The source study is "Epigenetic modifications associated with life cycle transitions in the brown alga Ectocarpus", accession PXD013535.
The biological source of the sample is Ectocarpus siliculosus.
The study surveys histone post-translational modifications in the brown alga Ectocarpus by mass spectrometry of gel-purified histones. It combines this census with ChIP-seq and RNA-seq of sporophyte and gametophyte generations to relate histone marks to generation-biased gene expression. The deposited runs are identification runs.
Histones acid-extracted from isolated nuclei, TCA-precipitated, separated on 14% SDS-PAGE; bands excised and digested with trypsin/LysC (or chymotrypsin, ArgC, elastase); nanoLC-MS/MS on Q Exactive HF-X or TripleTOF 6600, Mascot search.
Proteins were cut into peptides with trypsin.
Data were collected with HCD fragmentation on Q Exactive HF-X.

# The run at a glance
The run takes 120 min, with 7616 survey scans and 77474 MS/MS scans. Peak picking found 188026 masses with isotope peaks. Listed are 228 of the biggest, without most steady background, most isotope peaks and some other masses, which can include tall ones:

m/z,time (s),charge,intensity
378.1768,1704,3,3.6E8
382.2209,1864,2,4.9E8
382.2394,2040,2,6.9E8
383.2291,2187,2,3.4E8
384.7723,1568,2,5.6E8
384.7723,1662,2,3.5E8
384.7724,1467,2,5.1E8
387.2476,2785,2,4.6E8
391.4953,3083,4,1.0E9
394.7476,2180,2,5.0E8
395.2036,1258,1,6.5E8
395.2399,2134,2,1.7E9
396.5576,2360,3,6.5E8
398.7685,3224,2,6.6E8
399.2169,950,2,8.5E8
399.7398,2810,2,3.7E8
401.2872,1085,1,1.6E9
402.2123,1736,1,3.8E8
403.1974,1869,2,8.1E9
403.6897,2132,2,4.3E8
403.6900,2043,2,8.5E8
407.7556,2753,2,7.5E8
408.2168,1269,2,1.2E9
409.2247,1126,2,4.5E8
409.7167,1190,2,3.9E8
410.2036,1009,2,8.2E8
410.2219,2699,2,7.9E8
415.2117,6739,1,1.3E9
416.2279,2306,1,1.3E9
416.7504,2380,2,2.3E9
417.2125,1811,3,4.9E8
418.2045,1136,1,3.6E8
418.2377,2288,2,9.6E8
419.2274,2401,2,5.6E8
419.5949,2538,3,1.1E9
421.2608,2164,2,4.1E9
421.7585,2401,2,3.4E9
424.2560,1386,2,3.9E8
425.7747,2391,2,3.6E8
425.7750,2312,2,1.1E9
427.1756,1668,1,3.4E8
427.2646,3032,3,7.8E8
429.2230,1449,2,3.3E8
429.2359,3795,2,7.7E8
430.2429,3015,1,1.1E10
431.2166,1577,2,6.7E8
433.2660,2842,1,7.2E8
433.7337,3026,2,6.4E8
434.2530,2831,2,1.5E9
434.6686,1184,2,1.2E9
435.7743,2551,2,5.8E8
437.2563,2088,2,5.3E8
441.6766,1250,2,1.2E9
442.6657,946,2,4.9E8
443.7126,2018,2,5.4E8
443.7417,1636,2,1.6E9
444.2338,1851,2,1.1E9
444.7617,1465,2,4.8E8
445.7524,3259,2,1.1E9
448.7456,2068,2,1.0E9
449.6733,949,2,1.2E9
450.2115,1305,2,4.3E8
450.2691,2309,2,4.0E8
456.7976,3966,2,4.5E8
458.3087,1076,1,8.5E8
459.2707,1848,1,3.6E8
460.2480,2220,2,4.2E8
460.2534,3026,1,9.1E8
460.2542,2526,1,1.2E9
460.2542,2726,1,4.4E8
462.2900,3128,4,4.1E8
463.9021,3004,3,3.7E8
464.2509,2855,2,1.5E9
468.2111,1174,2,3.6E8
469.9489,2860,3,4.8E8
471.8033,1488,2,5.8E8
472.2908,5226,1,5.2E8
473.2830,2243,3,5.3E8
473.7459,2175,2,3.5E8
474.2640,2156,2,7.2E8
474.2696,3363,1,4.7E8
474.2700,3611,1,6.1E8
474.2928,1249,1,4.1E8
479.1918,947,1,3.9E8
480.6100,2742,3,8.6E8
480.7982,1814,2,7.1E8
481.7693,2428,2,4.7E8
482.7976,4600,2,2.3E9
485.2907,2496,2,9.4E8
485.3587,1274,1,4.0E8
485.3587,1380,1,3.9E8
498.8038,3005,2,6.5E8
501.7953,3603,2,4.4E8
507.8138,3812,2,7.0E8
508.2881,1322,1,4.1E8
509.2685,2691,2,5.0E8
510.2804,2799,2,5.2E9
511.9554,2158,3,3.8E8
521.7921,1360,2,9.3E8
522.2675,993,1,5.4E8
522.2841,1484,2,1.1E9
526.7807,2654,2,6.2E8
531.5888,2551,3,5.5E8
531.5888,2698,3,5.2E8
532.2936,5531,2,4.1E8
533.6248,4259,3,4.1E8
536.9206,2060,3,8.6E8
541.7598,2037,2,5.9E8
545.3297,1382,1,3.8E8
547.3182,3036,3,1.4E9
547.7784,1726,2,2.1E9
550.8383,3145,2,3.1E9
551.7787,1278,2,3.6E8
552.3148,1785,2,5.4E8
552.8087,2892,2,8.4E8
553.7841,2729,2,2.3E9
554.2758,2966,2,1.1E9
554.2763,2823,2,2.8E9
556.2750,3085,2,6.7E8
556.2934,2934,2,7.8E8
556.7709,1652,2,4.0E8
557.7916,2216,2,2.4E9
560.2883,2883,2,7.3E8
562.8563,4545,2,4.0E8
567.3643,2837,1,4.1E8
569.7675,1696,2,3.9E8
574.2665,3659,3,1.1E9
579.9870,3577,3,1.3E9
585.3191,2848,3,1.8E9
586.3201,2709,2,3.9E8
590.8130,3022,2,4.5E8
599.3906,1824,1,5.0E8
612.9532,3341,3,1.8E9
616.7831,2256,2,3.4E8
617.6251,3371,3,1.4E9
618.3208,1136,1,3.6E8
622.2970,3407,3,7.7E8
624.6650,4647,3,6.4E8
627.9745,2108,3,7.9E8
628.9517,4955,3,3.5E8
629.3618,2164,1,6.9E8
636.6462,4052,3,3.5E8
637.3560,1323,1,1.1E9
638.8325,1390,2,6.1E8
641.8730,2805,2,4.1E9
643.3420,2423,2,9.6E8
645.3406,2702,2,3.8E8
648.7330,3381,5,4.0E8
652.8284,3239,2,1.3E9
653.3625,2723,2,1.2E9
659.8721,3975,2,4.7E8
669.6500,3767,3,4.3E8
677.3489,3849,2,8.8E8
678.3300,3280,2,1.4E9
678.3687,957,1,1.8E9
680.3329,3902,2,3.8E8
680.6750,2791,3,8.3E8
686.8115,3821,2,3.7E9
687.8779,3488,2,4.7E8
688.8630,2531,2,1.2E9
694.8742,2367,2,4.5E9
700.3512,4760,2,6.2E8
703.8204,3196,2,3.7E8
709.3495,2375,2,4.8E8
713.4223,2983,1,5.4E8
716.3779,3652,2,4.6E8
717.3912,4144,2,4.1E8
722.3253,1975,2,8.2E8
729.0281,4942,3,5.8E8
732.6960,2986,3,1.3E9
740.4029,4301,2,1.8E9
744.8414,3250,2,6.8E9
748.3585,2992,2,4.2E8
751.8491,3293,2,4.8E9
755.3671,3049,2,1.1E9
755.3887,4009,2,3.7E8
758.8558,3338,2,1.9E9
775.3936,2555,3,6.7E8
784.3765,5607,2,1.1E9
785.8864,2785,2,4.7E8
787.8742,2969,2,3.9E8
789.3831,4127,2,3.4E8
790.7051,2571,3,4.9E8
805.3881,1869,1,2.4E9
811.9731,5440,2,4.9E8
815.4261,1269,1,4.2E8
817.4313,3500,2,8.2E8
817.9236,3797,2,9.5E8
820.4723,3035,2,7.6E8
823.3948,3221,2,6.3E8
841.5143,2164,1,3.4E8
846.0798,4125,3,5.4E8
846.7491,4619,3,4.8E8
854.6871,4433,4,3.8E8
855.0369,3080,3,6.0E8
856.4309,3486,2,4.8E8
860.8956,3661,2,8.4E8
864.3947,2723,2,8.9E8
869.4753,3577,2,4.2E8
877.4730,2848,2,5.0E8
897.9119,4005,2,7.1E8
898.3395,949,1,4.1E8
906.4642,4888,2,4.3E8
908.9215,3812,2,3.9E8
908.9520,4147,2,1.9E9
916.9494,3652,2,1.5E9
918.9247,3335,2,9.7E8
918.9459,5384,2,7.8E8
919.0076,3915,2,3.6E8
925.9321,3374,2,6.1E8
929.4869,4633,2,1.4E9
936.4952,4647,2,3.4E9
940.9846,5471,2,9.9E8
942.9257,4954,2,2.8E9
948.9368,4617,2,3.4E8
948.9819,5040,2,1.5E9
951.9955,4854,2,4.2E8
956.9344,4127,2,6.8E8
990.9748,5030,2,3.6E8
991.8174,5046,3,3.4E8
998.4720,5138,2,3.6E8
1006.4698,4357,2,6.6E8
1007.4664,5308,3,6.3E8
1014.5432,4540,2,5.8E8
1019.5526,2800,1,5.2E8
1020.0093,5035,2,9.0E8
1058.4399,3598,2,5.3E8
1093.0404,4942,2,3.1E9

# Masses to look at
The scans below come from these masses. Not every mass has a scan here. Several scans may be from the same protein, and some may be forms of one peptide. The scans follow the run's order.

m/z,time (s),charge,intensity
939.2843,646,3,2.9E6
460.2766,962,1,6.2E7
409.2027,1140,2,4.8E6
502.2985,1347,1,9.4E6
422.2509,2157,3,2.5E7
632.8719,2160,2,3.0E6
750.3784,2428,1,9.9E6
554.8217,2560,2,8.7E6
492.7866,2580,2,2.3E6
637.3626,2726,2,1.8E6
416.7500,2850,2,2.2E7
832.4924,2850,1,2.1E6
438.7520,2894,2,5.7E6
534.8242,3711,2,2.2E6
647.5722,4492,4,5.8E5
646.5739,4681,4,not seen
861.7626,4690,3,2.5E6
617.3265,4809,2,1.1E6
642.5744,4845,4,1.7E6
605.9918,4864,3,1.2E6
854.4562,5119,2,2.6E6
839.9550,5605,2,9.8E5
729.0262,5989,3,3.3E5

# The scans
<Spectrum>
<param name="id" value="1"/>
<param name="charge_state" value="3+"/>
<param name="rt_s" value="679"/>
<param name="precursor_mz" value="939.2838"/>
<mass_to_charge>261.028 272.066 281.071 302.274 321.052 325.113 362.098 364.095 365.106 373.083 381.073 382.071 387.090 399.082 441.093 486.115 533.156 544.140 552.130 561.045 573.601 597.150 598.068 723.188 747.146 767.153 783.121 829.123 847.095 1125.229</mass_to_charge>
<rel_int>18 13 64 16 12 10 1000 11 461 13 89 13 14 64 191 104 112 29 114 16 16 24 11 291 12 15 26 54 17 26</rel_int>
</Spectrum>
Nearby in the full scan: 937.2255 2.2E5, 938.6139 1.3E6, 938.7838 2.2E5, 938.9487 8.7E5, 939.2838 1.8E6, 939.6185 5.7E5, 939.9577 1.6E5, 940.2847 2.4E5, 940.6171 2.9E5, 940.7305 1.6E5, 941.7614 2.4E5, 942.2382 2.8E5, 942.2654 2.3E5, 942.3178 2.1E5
Leading candidate: not identified

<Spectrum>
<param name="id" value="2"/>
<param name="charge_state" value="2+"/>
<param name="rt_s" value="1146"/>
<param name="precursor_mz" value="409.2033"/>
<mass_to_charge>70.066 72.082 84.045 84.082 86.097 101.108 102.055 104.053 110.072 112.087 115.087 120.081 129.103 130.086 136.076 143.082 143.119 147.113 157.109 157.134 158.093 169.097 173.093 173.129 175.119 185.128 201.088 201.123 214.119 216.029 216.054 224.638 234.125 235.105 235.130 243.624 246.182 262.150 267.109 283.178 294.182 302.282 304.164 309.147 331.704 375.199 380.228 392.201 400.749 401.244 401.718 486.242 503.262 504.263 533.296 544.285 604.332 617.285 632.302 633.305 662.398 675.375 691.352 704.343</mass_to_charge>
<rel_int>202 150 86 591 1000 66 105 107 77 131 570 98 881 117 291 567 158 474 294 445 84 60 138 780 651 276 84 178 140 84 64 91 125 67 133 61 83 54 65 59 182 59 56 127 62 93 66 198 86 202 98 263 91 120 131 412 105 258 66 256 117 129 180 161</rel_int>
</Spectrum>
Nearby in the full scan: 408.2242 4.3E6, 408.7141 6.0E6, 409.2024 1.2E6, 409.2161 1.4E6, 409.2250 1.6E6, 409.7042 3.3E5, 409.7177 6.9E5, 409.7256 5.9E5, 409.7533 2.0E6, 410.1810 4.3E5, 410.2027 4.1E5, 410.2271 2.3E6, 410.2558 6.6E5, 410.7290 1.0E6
Leading candidate: SLMSHSR - 85%
Protein: Ribosomal protein L3 (Esi_0110_0046, D7FHR5)
Marked peaks: immonium L/I at 86.097 | immonium M at 104.053 | immonium H at 110.072 | immonium R-NH3 at 112.087 | y1-H2O at 157.109 | y1-NH3 at 158.093 | a2 at 173.129 | y1 at 175.119 | b2 at 201.123 | y4++ at 243.624 | y2 at 262.150 | a3 at 304.164 | y5++ at 309.147 | y4 at 486.242 | y5 at 617.285

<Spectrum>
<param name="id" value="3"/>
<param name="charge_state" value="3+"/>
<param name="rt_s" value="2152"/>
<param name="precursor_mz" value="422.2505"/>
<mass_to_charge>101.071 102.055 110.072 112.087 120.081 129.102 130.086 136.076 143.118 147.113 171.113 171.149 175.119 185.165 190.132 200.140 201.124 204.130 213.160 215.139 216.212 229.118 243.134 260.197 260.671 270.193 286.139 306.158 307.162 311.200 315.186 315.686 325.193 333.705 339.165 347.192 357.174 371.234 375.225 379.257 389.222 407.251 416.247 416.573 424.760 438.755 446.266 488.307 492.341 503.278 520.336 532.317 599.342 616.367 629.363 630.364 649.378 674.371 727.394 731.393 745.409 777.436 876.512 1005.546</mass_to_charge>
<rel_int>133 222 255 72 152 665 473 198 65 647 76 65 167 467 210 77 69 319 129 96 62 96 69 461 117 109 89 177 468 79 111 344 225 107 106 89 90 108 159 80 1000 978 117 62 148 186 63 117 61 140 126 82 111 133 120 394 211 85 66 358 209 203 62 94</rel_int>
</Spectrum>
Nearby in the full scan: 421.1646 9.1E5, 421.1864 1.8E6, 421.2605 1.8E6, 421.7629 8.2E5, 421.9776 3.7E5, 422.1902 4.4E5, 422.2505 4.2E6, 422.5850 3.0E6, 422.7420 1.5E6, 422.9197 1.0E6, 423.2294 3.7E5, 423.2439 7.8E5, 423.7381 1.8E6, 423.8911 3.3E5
Leading candidate: RIHLEQVELK - 99%
Protein: Ribosomal protein L3 (Esi_0110_0046, D7FHR5)
Marked peaks: immonium Q at 101.071 | immonium E at 102.055 | immonium H at 110.072 | immonium R-NH3 at 112.087 | y1-H2O at 129.102 | y1-NH3 at 130.086 | y1 at 147.113 | VE-CO internal at 201.124 | b3++ at 204.130 | LE-CO internal at 215.139 | VE internal at 229.118 | LE internal at 243.134 | y2 at 260.197 | b4++ at 260.671 | b2 at 270.193 | b5++ at 325.193 | EQV-H2O internal at 339.165 | EQV internal at 357.174 | a3 at 379.257 | b6++ at 389.222 | b3 at 407.251 | precursor-H2O+++ at 416.247 | precursor-NH3+++ at 416.573 | b7++ at 438.755 | y4 at 488.307 | a4 at 492.341 | b8++ at 503.278 | b4 at 520.336 | y5-NH3 at 599.342 | y5 at 616.367 | b5 at 649.378 | y6-H2O at 727.394 | y6 at 745.409 | b6 at 777.436 | b7 at 876.512 | b8 at 1005.546

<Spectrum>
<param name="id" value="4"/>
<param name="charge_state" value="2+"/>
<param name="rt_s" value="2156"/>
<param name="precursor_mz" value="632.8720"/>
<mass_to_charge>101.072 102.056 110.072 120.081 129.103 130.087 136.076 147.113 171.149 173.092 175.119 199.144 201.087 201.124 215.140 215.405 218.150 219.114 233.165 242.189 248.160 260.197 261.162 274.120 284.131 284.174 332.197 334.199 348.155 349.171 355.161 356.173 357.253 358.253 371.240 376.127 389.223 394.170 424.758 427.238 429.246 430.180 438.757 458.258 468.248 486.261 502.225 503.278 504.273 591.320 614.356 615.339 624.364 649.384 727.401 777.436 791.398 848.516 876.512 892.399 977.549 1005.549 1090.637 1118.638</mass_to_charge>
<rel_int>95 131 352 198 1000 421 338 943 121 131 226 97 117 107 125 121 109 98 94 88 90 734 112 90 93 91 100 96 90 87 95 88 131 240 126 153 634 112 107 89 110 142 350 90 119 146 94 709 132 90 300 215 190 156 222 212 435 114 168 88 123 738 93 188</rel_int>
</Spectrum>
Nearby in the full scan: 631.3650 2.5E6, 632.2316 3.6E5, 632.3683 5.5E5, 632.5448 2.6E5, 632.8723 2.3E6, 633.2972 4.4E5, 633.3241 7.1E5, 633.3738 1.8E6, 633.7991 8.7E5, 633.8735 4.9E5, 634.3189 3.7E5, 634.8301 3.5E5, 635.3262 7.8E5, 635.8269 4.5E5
Same neutral mass as scan 3, at another charge and at about the same time. The peaks in common include that scan's b6, b6++, b7, b7++, b8, b8++, y1 and y2.
Leading candidate: RIHLEQVELK - 99%
Protein: Ribosomal protein L3 (Esi_0110_0046, D7FHR5)
Marked peaks: immonium Q at 101.072 | immonium E at 102.056 | immonium H at 110.072 | y1-H2O at 129.103 | y1-NH3 at 130.087 | y1 at 147.113 | y2-H2O at 242.189 | y2 at 260.197 | b6++ at 389.223 | b7++ at 438.757 | b8++ at 503.278 | precursor-NH3++ at 624.364 | b5 at 649.384 | y6-H2O at 727.401 | b6 at 777.436 | a7 at 848.516 | b7 at 876.512 | y8-H2O at 977.549 | b8 at 1005.549 | y9-H2O at 1090.637 | b9 at 1118.638

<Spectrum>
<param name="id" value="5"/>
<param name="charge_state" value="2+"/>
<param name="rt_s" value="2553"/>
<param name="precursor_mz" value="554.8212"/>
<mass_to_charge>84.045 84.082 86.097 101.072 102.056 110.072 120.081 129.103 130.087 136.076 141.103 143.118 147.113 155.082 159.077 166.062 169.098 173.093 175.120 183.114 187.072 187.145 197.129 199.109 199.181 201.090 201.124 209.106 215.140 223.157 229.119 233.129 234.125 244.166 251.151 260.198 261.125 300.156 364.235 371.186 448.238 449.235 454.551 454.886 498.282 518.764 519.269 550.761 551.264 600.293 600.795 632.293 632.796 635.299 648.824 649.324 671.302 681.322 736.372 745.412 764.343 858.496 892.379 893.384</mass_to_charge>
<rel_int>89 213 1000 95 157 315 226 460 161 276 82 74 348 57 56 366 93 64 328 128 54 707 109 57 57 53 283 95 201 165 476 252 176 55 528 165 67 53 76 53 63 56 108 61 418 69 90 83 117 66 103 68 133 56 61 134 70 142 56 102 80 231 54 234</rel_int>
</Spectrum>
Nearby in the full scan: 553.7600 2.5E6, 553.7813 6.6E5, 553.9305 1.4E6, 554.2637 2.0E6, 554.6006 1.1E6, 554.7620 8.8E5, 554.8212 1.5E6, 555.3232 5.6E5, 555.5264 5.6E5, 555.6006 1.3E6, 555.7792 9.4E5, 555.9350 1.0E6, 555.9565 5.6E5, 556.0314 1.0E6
Relative to scan 3, this peptide measures about 156.10 Da lighter. Shared peaks include scan 3's y1, y2 and y6. Moved by the same mass: that scan's b3 to 251.151 (b2 here), b4 to 364.235 (b3 here).
Leading candidate: IHLEQVELK - 99%
Protein: Ribosomal protein L3 (Esi_0110_0046, D7FHR5)
Marked peaks: immonium E-H2O at 84.045 | immonium K-NH3 at 84.082 | immonium L/I at 86.097 | immonium Q at 101.072 | immonium E at 102.056 | immonium H at 110.072 | y1-H2O at 129.103 | y1-NH3 at 130.087 | y1 at 147.113 | a2 at 223.157 | b2 at 251.151 | y2 at 260.198 | b3 at 364.235 | y8++ at 498.282 | y6 at 745.412 | y7 at 858.496

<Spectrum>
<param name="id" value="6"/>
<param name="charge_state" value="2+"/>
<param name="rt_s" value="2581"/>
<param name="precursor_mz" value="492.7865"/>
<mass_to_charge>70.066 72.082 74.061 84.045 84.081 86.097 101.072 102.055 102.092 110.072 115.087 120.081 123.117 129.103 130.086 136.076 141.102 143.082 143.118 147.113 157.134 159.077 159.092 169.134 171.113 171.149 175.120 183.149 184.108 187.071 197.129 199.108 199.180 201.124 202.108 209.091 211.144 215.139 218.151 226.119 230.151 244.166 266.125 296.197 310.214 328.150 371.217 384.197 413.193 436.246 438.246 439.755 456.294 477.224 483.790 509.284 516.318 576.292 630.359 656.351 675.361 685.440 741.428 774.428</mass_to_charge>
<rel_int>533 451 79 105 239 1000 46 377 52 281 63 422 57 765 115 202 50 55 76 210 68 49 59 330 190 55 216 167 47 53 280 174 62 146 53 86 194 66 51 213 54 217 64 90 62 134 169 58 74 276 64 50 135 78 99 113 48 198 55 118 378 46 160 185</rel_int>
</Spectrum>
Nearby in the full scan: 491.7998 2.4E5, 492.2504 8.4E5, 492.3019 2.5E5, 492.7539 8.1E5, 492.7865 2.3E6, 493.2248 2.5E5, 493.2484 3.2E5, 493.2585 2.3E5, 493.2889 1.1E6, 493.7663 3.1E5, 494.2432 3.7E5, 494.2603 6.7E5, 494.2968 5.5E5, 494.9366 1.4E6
Leading candidate: LPVVVQC[Propionamide]R - 75%
Protein: acetyl-CoA carboxytransferase (Esi_0038_0129, D8LM14), if the peptide is right
Marked peaks: immonium P at 70.066 | immonium V at 72.082 | immonium Q-NH3 at 84.045 | immonium L/I at 86.097 | immonium Q at 101.072 | y1 at 175.120 | a2 at 183.149 | b2 at 211.144 | PVV internal at 296.197 | b3 at 310.214 | y7++ at 436.246 | y3 at 477.224 | y4 at 576.292 | y5 at 675.361 | y6 at 774.428

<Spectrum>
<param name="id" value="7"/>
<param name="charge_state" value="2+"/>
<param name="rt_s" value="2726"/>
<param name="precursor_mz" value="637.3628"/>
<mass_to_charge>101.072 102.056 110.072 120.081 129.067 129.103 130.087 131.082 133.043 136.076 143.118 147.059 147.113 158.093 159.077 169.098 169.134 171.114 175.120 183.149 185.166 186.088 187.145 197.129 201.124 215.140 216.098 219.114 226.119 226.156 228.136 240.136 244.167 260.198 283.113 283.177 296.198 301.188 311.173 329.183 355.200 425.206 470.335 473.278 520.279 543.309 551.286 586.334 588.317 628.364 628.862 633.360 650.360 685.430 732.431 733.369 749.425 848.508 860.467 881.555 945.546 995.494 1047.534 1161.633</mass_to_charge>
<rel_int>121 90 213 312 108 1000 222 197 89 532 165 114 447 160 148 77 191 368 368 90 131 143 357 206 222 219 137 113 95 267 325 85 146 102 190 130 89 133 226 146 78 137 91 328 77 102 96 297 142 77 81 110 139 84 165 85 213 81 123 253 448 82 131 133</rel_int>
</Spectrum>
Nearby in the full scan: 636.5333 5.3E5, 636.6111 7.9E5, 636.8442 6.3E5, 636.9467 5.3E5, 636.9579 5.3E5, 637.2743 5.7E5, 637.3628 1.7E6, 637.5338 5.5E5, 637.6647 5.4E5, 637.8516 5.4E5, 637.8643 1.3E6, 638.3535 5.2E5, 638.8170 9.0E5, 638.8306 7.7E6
Leading candidate: IGGTPVVVM[Oxidation]GTVK - 99%
Protein: acetyl-CoA carboxytransferase (Esi_0038_0129, D8LM14)
Marked peaks: y1-H2O at 129.103 | y1-NH3 at 130.087 | a2 at 143.118 | y1 at 147.113 | b2 at 171.114 | GGT internal at 216.098 | b3 at 228.136 | PVV internal at 296.198 | a4 at 301.188 | b4-H2O at 311.173 | b4 at 329.183 | GTPV internal at 355.200 | y9++ at 473.278 | y11-H2O++ at 543.309 | y5 at 551.286 | precursor-H2O++ at 628.364 | precursor-H2O++ 13C at 628.862 | y6 at 650.360 | y7-CH4SO at 685.430 | y7 at 749.425 | y9-CH4SO at 881.555 | y9 at 945.546

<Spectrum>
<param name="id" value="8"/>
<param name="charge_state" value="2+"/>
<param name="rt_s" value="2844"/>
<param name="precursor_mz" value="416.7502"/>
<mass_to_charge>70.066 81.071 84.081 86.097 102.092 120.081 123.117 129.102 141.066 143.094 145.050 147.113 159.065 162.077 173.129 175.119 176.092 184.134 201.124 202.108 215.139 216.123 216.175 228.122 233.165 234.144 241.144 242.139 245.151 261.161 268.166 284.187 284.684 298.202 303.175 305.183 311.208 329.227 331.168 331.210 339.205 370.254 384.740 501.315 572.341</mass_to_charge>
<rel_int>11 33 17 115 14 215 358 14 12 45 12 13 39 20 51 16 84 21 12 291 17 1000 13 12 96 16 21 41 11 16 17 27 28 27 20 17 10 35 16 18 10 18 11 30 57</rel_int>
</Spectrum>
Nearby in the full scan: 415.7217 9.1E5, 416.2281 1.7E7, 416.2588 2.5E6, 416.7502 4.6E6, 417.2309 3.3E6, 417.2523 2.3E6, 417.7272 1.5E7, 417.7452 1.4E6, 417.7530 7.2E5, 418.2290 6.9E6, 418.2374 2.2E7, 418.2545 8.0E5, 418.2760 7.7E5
Leading candidate: FLGPLASK - 95%
Protein: Ribosomal protein L3 (Esi_0110_0046, D7FHR5)
Marked peaks: immonium P at 70.066 | immonium K-NH3 at 84.081 | immonium L/I at 86.097 | immonium F at 120.081 | y1-H2O at 129.102 | y1 at 147.113 | y4-NH3++ at 201.124 | a2 at 233.165 | y2 at 234.144 | b2 at 261.161 | y3 at 305.183 | y6 at 572.341

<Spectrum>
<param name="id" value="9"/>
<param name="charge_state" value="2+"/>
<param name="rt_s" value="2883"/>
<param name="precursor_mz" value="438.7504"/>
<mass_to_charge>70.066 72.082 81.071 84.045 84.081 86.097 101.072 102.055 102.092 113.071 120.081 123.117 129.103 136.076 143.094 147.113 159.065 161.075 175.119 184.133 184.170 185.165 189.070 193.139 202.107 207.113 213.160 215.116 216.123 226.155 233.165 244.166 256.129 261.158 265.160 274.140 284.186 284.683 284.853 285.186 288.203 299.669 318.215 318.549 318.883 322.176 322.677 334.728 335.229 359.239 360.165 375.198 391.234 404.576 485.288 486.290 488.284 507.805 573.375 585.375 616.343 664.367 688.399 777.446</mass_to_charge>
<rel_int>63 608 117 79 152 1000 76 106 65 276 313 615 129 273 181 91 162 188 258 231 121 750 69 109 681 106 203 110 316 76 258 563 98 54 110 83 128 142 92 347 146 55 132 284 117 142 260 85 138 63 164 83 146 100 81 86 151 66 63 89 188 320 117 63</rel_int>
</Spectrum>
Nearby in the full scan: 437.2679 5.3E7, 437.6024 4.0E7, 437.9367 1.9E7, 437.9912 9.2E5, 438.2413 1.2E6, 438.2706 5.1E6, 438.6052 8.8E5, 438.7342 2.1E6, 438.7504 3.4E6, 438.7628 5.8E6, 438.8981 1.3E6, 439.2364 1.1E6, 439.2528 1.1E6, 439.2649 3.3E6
Leading candidate: LFQLAER - 90%
Protein: acetyl-CoA carboxytransferase (Esi_0038_0129, D8LM14)
Marked peaks: immonium E-H2O at 84.045 | immonium L/I at 86.097 | immonium Q at 101.072 | immonium E at 102.055 | immonium F at 120.081 | y1 at 175.119 | a2 at 233.165 | b2 at 261.158 | y5-H2O++ at 299.669 | y3 at 375.198 | y4 at 488.284 | y5 at 616.343

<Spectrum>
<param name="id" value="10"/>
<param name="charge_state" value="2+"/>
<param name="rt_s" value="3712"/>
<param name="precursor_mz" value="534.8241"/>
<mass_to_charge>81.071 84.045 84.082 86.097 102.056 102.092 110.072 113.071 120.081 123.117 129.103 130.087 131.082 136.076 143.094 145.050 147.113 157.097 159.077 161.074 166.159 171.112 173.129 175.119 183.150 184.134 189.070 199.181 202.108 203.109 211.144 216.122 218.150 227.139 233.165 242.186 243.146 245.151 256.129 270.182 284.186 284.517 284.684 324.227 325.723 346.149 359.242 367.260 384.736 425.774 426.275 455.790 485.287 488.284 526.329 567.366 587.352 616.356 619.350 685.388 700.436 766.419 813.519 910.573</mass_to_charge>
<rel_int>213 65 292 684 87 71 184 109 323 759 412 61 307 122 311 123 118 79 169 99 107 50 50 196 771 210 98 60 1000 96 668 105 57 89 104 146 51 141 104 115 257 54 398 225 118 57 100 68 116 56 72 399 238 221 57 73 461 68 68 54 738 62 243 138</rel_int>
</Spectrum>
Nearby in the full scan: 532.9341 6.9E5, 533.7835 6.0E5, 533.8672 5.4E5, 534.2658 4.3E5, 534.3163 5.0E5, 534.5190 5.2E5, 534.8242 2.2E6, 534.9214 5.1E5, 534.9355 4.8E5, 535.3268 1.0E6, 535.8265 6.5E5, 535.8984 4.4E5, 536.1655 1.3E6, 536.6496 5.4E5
Leading candidate: SAPLLVEAIR - 99%
Protein: acetyl-CoA carboxytransferase (Esi_0038_0129, D8LM14)
Marked peaks: immonium E-H2O at 84.045 | immonium L/I at 86.097 | immonium E at 102.056 | a2 at 131.082 | b2 at 159.077 | y1 at 175.119 | b3 at 256.129 | PLL internal at 324.227 | y3 at 359.242 | y8++ at 455.790 | y4 at 488.284 | y5 at 587.352 | y6 at 700.436 | y7 at 813.519 | y8 at 910.573

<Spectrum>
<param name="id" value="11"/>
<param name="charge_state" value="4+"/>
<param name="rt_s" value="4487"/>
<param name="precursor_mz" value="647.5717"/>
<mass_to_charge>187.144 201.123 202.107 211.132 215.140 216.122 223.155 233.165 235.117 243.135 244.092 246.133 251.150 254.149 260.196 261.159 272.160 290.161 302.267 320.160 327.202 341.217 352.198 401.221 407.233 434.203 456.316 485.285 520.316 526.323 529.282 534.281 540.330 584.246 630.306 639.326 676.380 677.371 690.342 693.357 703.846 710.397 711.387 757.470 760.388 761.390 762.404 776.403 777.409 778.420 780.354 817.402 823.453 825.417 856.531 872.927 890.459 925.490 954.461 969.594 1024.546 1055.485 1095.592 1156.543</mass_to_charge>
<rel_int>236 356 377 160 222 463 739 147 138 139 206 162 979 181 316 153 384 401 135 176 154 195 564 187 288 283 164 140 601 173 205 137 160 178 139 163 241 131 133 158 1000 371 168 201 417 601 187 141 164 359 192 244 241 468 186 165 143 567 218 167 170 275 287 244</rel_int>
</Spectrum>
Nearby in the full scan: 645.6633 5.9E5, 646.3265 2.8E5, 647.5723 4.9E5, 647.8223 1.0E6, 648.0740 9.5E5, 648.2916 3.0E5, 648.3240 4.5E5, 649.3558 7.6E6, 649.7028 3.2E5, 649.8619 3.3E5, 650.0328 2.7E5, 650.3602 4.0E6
Leading candidate: HITPLGGFPHYGEINEDW[Trp->Kynurenin]LM[Oxidation]LK - 90%
Protein: Ribosomal protein L3 (Esi_0110_0046, D7FHR5)
Marked peaks: IT-CO internal at 187.144 | IT internal at 215.140 | b4-H2O++ at 216.122 | a2 at 223.155 | PH internal at 235.117 | EI internal at 243.135 | NE internal at 244.092 | b2 at 251.150 | y2 at 260.196 | b3 at 352.198 | y3 at 407.233 | y4-CH4SO at 456.316 | y4 at 520.316 | b10++ at 529.282 | PHYGE internal at 584.246 | b12++ at 639.326 | b7 at 676.380 | b13++ at 703.846 | y5 at 710.397 | b14++ at 760.388 | b15++ at 817.402 | b8 at 823.453 | y6 at 825.417 | b16-H2O++ at 872.927 | y7-CH4SO at 890.459 | y7 at 954.461

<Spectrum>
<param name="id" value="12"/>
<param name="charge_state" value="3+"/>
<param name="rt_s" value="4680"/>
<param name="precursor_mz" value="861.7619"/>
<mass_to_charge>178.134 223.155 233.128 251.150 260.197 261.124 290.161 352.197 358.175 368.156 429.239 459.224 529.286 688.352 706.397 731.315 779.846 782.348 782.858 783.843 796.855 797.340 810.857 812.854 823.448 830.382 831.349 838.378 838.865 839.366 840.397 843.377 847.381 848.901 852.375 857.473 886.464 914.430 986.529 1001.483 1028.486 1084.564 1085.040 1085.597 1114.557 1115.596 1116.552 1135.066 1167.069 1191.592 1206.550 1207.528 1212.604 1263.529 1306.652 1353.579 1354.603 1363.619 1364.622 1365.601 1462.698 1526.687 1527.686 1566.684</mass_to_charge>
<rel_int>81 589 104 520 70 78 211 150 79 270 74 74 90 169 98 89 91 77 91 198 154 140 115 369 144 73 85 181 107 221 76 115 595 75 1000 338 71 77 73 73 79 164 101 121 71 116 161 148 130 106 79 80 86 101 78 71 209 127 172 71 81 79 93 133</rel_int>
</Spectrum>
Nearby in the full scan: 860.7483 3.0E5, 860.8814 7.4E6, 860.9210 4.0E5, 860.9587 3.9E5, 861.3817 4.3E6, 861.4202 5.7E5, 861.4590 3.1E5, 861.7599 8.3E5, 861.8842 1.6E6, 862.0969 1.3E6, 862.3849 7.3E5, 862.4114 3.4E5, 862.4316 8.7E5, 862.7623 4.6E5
Against scan 11, this peptide measures about 3.99 Da lighter. Shared peaks include that scan's b2, b3, b8, b10++ and y2. Shifted by that mass: that scan's y5 to 706.397.
Leading candidate: HITPLGGFPHYGEINEDWLM[Oxidation]LK - 90%
Protein: Ribosomal protein L3 (Esi_0110_0046, D7FHR5)
Marked peaks: a2 at 223.155 | b2 at 251.150 | y2 at 260.197 | b3 at 352.197 | b10++ at 529.286 | y5 at 706.397 | b8 at 823.448 | y7-CH4SO at 886.464 | y19++ at 1116.552 | y20-CH4SO++ at 1135.066 | y20++ at 1167.069 | y10 at 1306.652

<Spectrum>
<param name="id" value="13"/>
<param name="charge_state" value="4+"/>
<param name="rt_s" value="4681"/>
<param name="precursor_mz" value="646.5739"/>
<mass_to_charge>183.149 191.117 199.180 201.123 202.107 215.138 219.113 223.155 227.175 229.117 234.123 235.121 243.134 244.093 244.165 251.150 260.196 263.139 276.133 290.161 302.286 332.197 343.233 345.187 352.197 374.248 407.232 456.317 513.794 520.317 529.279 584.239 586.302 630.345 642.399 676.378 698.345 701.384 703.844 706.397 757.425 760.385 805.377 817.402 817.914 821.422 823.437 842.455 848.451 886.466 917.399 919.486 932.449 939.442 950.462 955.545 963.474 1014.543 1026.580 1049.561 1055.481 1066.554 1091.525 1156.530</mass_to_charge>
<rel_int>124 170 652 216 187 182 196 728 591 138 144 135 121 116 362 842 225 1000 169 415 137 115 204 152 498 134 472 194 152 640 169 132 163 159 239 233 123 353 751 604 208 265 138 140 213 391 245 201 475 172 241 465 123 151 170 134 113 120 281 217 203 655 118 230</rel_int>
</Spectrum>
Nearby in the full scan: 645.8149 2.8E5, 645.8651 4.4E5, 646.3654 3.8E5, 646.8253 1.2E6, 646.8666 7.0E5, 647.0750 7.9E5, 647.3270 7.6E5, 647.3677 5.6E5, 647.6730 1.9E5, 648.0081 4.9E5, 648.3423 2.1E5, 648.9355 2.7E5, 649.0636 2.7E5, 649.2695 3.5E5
The same neutral mass as scan 12, in a different charge state and at about the same time. Shared peaks include that scan's b2, b3, b8, b10++, y2 and y5.
Leading candidate: HITPLGGFPHYGEINEDWLM[Oxidation]LK - 99%
Protein: Ribosomal protein L3 (Esi_0110_0046, D7FHR5)
Marked peaks: a2 at 223.155 | b2 at 251.150 | y2 at 260.196 | y5-NH3++ at 345.187 | b3 at 352.197 | y3 at 407.232 | y4-CH4SO at 456.317 | y4 at 520.317 | b10++ at 529.279 | y5-CH4SO at 642.399 | b7 at 676.378 | b13++ at 703.844 | y5 at 706.397 | y6-CH4SO at 757.425 | b14++ at 760.385 | b15++ at 817.402 | y6 at 821.422 | b8 at 823.437 | y7-CH4SO at 886.466 | y7-H2O at 932.449 | b17++ at 939.442 | y7 at 950.462
Probable co-eluting peptide: LLFAFAEASVPK, charge 2, m/z 646.87; its peaks: b2 at 227.175 | y2 at 244.165 | y3 at 343.233 | y6 at 630.345 | y7 at 701.384 | y8 at 848.451 | y9 at 919.486 | b10 at 1049.561 | y10 at 1066.554

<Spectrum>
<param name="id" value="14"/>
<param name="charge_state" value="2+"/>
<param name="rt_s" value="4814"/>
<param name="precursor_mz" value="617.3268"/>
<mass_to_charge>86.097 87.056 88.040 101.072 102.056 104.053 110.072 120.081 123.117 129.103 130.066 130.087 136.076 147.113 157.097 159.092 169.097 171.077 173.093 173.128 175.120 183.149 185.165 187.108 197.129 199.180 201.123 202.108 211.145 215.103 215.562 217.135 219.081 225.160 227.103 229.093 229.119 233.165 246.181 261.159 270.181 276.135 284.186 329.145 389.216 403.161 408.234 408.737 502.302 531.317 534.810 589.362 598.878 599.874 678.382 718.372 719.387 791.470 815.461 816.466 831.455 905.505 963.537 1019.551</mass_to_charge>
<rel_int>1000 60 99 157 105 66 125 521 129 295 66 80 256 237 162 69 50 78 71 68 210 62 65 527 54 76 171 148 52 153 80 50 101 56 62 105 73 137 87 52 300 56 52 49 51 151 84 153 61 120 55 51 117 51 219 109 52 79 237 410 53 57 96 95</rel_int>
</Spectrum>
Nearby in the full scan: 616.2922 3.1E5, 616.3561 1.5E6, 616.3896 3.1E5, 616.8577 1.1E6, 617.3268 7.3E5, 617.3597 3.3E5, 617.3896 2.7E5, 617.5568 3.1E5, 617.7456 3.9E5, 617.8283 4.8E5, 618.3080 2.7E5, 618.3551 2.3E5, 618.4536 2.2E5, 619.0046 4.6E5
Leading candidate: DVNNLFGDIVK - 99%
Protein: acetyl-CoA carboxytransferase (Esi_0038_0129, D8LM14)
Marked peaks: immonium L/I at 86.097 | immonium N at 87.056 | a1 at 88.040 | immonium F at 120.081 | y1-H2O at 129.103 | y1-NH3 at 130.087 | y1 at 147.113 | a2 at 187.108 | b2 at 215.103 | y2 at 246.181 | b3 at 329.145 | y5 at 531.317 | y6 at 678.382 | y7 at 791.470 | y8 at 905.505 | y9 at 1019.551

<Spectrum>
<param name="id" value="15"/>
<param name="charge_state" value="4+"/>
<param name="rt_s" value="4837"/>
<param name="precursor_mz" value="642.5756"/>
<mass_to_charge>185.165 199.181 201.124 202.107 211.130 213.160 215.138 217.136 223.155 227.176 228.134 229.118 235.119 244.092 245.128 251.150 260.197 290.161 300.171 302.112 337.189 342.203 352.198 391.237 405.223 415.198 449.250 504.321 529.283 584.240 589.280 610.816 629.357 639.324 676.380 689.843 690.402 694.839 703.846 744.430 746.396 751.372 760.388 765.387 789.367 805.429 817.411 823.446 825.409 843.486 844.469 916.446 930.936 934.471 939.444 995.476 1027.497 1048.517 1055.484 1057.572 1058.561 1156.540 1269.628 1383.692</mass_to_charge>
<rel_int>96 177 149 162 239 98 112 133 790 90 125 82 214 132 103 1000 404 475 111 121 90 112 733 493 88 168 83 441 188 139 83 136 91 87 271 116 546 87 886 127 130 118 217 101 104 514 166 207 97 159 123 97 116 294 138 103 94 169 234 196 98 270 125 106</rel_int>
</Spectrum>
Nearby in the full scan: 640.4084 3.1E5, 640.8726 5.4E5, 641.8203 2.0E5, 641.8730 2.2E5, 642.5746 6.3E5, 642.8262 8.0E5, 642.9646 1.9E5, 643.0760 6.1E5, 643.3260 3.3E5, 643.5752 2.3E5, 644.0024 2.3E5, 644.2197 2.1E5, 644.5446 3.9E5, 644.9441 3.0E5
Against scan 12, this peptide measures about 15.99 Da lighter. Recurring here: that scan's b2, b3, b8, b10++ and y2. Shifted by that mass: that scan's y5 to 690.402.
Leading candidate: HITPLGGFPHYGEINEDWLMLK - 99%
Protein: Ribosomal protein L3 (Esi_0110_0046, D7FHR5)
Marked peaks: IT internal at 215.138 | a2 at 223.155 | IN internal at 228.134 | PH internal at 235.119 | NE internal at 244.092 | FP internal at 245.128 | b2 at 251.150 | y2 at 260.197 | WL internal at 300.171 | DW internal at 302.112 | y5-NH3++ at 337.189 | b3 at 352.198 | y3 at 391.237 | DWL internal at 415.198 | b4 at 449.250 | y4 at 504.321 | b10++ at 529.283 | b11++ at 610.816 | b12++ at 639.324 | b7 at 676.380 | y5 at 690.402 | b13-H2O++ at 694.839 | b13++ at 703.846 | b14++ at 760.388 | y6 at 805.429 | b15++ at 817.411 | b8 at 823.446 | b17-NH3++ at 930.936 | y7 at 934.471 | b17++ at 939.444 | y8 at 1048.517

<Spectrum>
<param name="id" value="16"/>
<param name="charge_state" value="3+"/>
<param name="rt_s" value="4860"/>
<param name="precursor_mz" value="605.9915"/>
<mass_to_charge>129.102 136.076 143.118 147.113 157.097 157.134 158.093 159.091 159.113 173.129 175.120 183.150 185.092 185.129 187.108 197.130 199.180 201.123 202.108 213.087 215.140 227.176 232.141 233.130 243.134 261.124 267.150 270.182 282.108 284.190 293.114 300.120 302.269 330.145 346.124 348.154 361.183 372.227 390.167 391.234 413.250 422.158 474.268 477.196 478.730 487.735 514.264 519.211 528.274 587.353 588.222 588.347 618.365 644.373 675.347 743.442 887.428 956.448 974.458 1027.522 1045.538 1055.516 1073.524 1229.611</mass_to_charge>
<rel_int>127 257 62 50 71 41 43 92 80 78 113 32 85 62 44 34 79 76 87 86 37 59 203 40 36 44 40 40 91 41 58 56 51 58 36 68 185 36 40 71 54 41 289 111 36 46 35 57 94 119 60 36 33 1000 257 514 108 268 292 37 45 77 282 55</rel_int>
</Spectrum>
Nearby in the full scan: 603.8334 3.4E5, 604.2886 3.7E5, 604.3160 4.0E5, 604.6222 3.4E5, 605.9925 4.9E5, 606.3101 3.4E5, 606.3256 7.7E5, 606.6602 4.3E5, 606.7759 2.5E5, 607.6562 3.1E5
Leading candidate: KGQVDFPDSVVGLLEGR - 99%
Protein: acetyl-CoA carboxytransferase (Esi_0038_0129, D8LM14)
Marked peaks: VG-CO internal at 129.102 | VG internal at 157.097 | y1-NH3 at 158.093 | SV-CO internal at 159.113 | y1 at 175.120 | PD-CO internal at 185.092 | SV internal at 187.108 | LL-CO internal at 199.180 | PD internal at 213.087 | LE-CO internal at 215.140 | LL internal at 227.176 | y2 at 232.141 | LE internal at 243.134 | VGL internal at 270.182 | PDS-H2O internal at 282.108 | PDS internal at 300.120 | y3 at 361.183 | y7++ at 372.227 | b4 at 413.250 | y4 at 474.268 | b9-H2O++ at 478.730 | b9++ at 487.735 | b5 at 528.274 | y5 at 587.353 | y6 at 644.373 | b6 at 675.347 | y7 at 743.442 | b8 at 887.428 | b9-H2O at 956.448 | b9 at 974.458 | a10 at 1045.538 | b10-H2O at 1055.516 | b10 at 1073.524 | b12 at 1229.611

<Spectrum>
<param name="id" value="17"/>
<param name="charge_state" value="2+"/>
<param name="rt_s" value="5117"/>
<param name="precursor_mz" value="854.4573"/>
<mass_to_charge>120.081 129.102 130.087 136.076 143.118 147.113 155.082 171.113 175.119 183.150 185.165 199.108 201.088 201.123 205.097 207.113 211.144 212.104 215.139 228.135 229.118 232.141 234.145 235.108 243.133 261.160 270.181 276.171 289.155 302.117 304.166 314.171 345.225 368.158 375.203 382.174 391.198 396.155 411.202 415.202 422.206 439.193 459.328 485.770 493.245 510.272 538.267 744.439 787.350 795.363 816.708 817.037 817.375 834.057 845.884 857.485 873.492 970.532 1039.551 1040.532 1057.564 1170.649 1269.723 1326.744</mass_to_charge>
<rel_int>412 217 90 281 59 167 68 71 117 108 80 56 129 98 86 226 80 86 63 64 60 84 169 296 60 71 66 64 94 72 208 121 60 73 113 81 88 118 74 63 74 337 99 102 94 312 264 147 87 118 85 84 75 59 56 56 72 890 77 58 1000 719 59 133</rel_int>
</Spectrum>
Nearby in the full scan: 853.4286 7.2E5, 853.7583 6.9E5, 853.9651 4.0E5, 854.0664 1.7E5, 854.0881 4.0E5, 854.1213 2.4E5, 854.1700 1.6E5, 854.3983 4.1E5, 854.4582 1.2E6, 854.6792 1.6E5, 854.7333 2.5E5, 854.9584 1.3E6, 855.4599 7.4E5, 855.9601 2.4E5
Leading candidate: AYFGVISPEGAASILGR - 99%
Protein: acetyl-CoA carboxytransferase (Esi_0038_0129, D8LM14)
Marked peaks: immonium F at 120.081 | immonium Y at 136.076 | LG-CO internal at 143.118 | LG internal at 171.113 | y1 at 175.119 | IS internal at 201.123 | FG internal at 205.097 | a2 at 207.113 | y2 at 232.141 | b2 at 235.108 | GVI internal at 270.181 | FGV internal at 304.166 | y3 at 345.225 | YFG internal at 368.158 | b3 at 382.174 | a4 at 411.202 | b4 at 439.193 | y10++ at 485.770 | a5 at 510.272 | b5 at 538.267 | y8 at 744.439 | y10 at 970.532 | y11-H2O at 1039.551 | y11-NH3 at 1040.532 | y11 at 1057.564 | y12 at 1170.649 | y13 at 1269.723 | y14 at 1326.744

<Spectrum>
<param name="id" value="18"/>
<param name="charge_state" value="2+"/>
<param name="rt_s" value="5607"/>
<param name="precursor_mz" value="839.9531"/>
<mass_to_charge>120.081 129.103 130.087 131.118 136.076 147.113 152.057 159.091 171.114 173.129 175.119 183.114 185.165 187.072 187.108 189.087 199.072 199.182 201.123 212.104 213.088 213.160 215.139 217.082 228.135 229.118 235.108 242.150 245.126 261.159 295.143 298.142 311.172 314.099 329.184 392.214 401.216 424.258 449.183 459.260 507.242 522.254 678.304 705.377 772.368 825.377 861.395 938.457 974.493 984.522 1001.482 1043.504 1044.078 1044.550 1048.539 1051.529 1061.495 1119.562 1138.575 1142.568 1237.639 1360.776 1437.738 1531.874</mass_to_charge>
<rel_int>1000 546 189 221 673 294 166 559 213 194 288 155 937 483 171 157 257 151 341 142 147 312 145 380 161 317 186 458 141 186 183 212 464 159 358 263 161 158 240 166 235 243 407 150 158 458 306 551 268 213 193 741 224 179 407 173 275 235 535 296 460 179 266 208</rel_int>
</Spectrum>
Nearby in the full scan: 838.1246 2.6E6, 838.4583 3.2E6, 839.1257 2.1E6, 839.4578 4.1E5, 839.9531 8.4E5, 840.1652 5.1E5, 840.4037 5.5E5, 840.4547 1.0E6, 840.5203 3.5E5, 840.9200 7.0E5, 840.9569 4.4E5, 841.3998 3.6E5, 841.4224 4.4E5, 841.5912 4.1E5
Leading candidate: LQSIVSLLFGSGSEGGK - 99%
Protein: acetyl-CoA carboxytransferase (Esi_0038_0129, D8LM14)
Marked peaks: immonium F at 120.081 | y1-H2O at 129.103 | y1-NH3 at 130.087 | y1 at 147.113 | y2-NH3 at 187.108 | b2 at 242.150 | y3 at 261.159 | b3-H2O at 311.172 | b3 at 329.184 | b4-H2O at 424.258 | y8 at 678.304 | y9 at 825.377 | y10 at 938.457 | y11 at 1051.529 | y12 at 1138.575 | y13 at 1237.639 | y15 at 1437.738

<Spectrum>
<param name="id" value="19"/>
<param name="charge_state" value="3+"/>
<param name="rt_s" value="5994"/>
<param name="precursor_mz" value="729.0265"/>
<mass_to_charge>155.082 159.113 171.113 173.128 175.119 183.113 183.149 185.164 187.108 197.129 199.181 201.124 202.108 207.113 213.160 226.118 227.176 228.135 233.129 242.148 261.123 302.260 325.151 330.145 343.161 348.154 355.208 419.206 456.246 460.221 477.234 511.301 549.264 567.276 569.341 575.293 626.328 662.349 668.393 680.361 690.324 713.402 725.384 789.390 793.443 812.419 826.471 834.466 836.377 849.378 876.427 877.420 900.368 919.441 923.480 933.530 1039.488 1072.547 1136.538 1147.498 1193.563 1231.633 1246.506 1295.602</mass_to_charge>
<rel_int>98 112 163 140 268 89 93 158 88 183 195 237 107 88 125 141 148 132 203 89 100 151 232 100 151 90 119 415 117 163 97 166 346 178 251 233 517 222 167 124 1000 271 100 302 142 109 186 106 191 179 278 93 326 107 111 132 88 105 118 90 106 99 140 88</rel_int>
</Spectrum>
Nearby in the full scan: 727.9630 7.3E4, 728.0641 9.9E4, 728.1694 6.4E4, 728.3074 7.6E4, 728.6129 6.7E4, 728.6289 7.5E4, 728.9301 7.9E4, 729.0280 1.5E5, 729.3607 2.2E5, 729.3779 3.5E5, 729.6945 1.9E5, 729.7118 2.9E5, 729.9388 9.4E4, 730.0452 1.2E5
Leading candidate: IGFAGPAVILNTMFEM[Oxidation]DQSK - 60%
Protein: acetyl-CoA carboxytransferase (Esi_0038_0129, D8LM14), if the peptide is right
Marked peaks: b2 at 171.113 | y4 at 477.234 | b8 at 713.402 | b9 at 826.471 | y7-CH4SO at 836.377 | y7 at 900.368 | y10 at 1246.506 | y11-CH4SO at 1295.602

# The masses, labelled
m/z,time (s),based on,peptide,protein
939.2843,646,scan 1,unknown,-
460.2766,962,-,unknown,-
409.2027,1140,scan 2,SLMSHSR,Ribosomal protein L3 (D7FHR5)
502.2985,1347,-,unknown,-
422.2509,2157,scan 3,RIHLEQVELK,Ribosomal protein L3 (D7FHR5)
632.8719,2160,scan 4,RIHLEQVELK,Ribosomal protein L3 (D7FHR5)
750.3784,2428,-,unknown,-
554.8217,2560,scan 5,IHLEQVELK,Ribosomal protein L3 (D7FHR5)
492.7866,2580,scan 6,LPVVVQC[Propionamide]R (uncertain),"acetyl-CoA carboxytransferase (D8LM14), if the peptide is right"
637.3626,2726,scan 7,IGGTPVVVM[Oxidation]GTVK,acetyl-CoA carboxytransferase (D8LM14)
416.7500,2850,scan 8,FLGPLASK,Ribosomal protein L3 (D7FHR5)
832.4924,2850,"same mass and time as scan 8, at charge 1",FLGPLASK,Ribosomal protein L3 (D7FHR5)
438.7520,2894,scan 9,LFQLAER,acetyl-CoA carboxytransferase (D8LM14)
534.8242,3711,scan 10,SAPLLVEAIR,acetyl-CoA carboxytransferase (D8LM14)
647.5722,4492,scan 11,HITPLGGFPHYGEINEDW[Trp->Kynurenin]LM[Oxidation]LK,Ribosomal protein L3 (D7FHR5)
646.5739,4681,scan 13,HITPLGGFPHYGEINEDWLM[Oxidation]LK,Ribosomal protein L3 (D7FHR5)
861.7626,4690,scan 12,HITPLGGFPHYGEINEDWLM[Oxidation]LK,Ribosomal protein L3 (D7FHR5)
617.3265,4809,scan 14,DVNNLFGDIVK,acetyl-CoA carboxytransferase (D8LM14)
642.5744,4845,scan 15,HITPLGGFPHYGEINEDWLMLK,Ribosomal protein L3 (D7FHR5)
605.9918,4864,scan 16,KGQVDFPDSVVGLLEGR,acetyl-CoA carboxytransferase (D8LM14)
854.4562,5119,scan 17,AYFGVISPEGAASILGR,acetyl-CoA carboxytransferase (D8LM14)
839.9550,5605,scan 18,LQSIVSLLFGSGSEGGK,acetyl-CoA carboxytransferase (D8LM14)
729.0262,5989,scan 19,IGFAGPAVILNTMFEM[Oxidation]DQSK (uncertain),"acetyl-CoA carboxytransferase (D8LM14), if the peptide is right"

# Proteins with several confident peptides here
- Scans 2, 3, 4, 5, 8, 11, 12, 13 and 15: 5 peptides of Ribosomal protein L3 (Esi_0110_0046, D7FHR5). These scans cover residues 337-358, 374-390 and 412-419 of its 423 residues.
- Scans 7, 9, 10, 14, 16, 17 and 18: 7 peptides of acetyl-CoA carboxytransferase (Esi_0038_0129, D8LM14). These scans cover residues 255-271, 336-348, 374-380, 451-467, 790-799, 933-943 and 974-990 of its 1235 residues. Scans 6 and 19 may belong here too.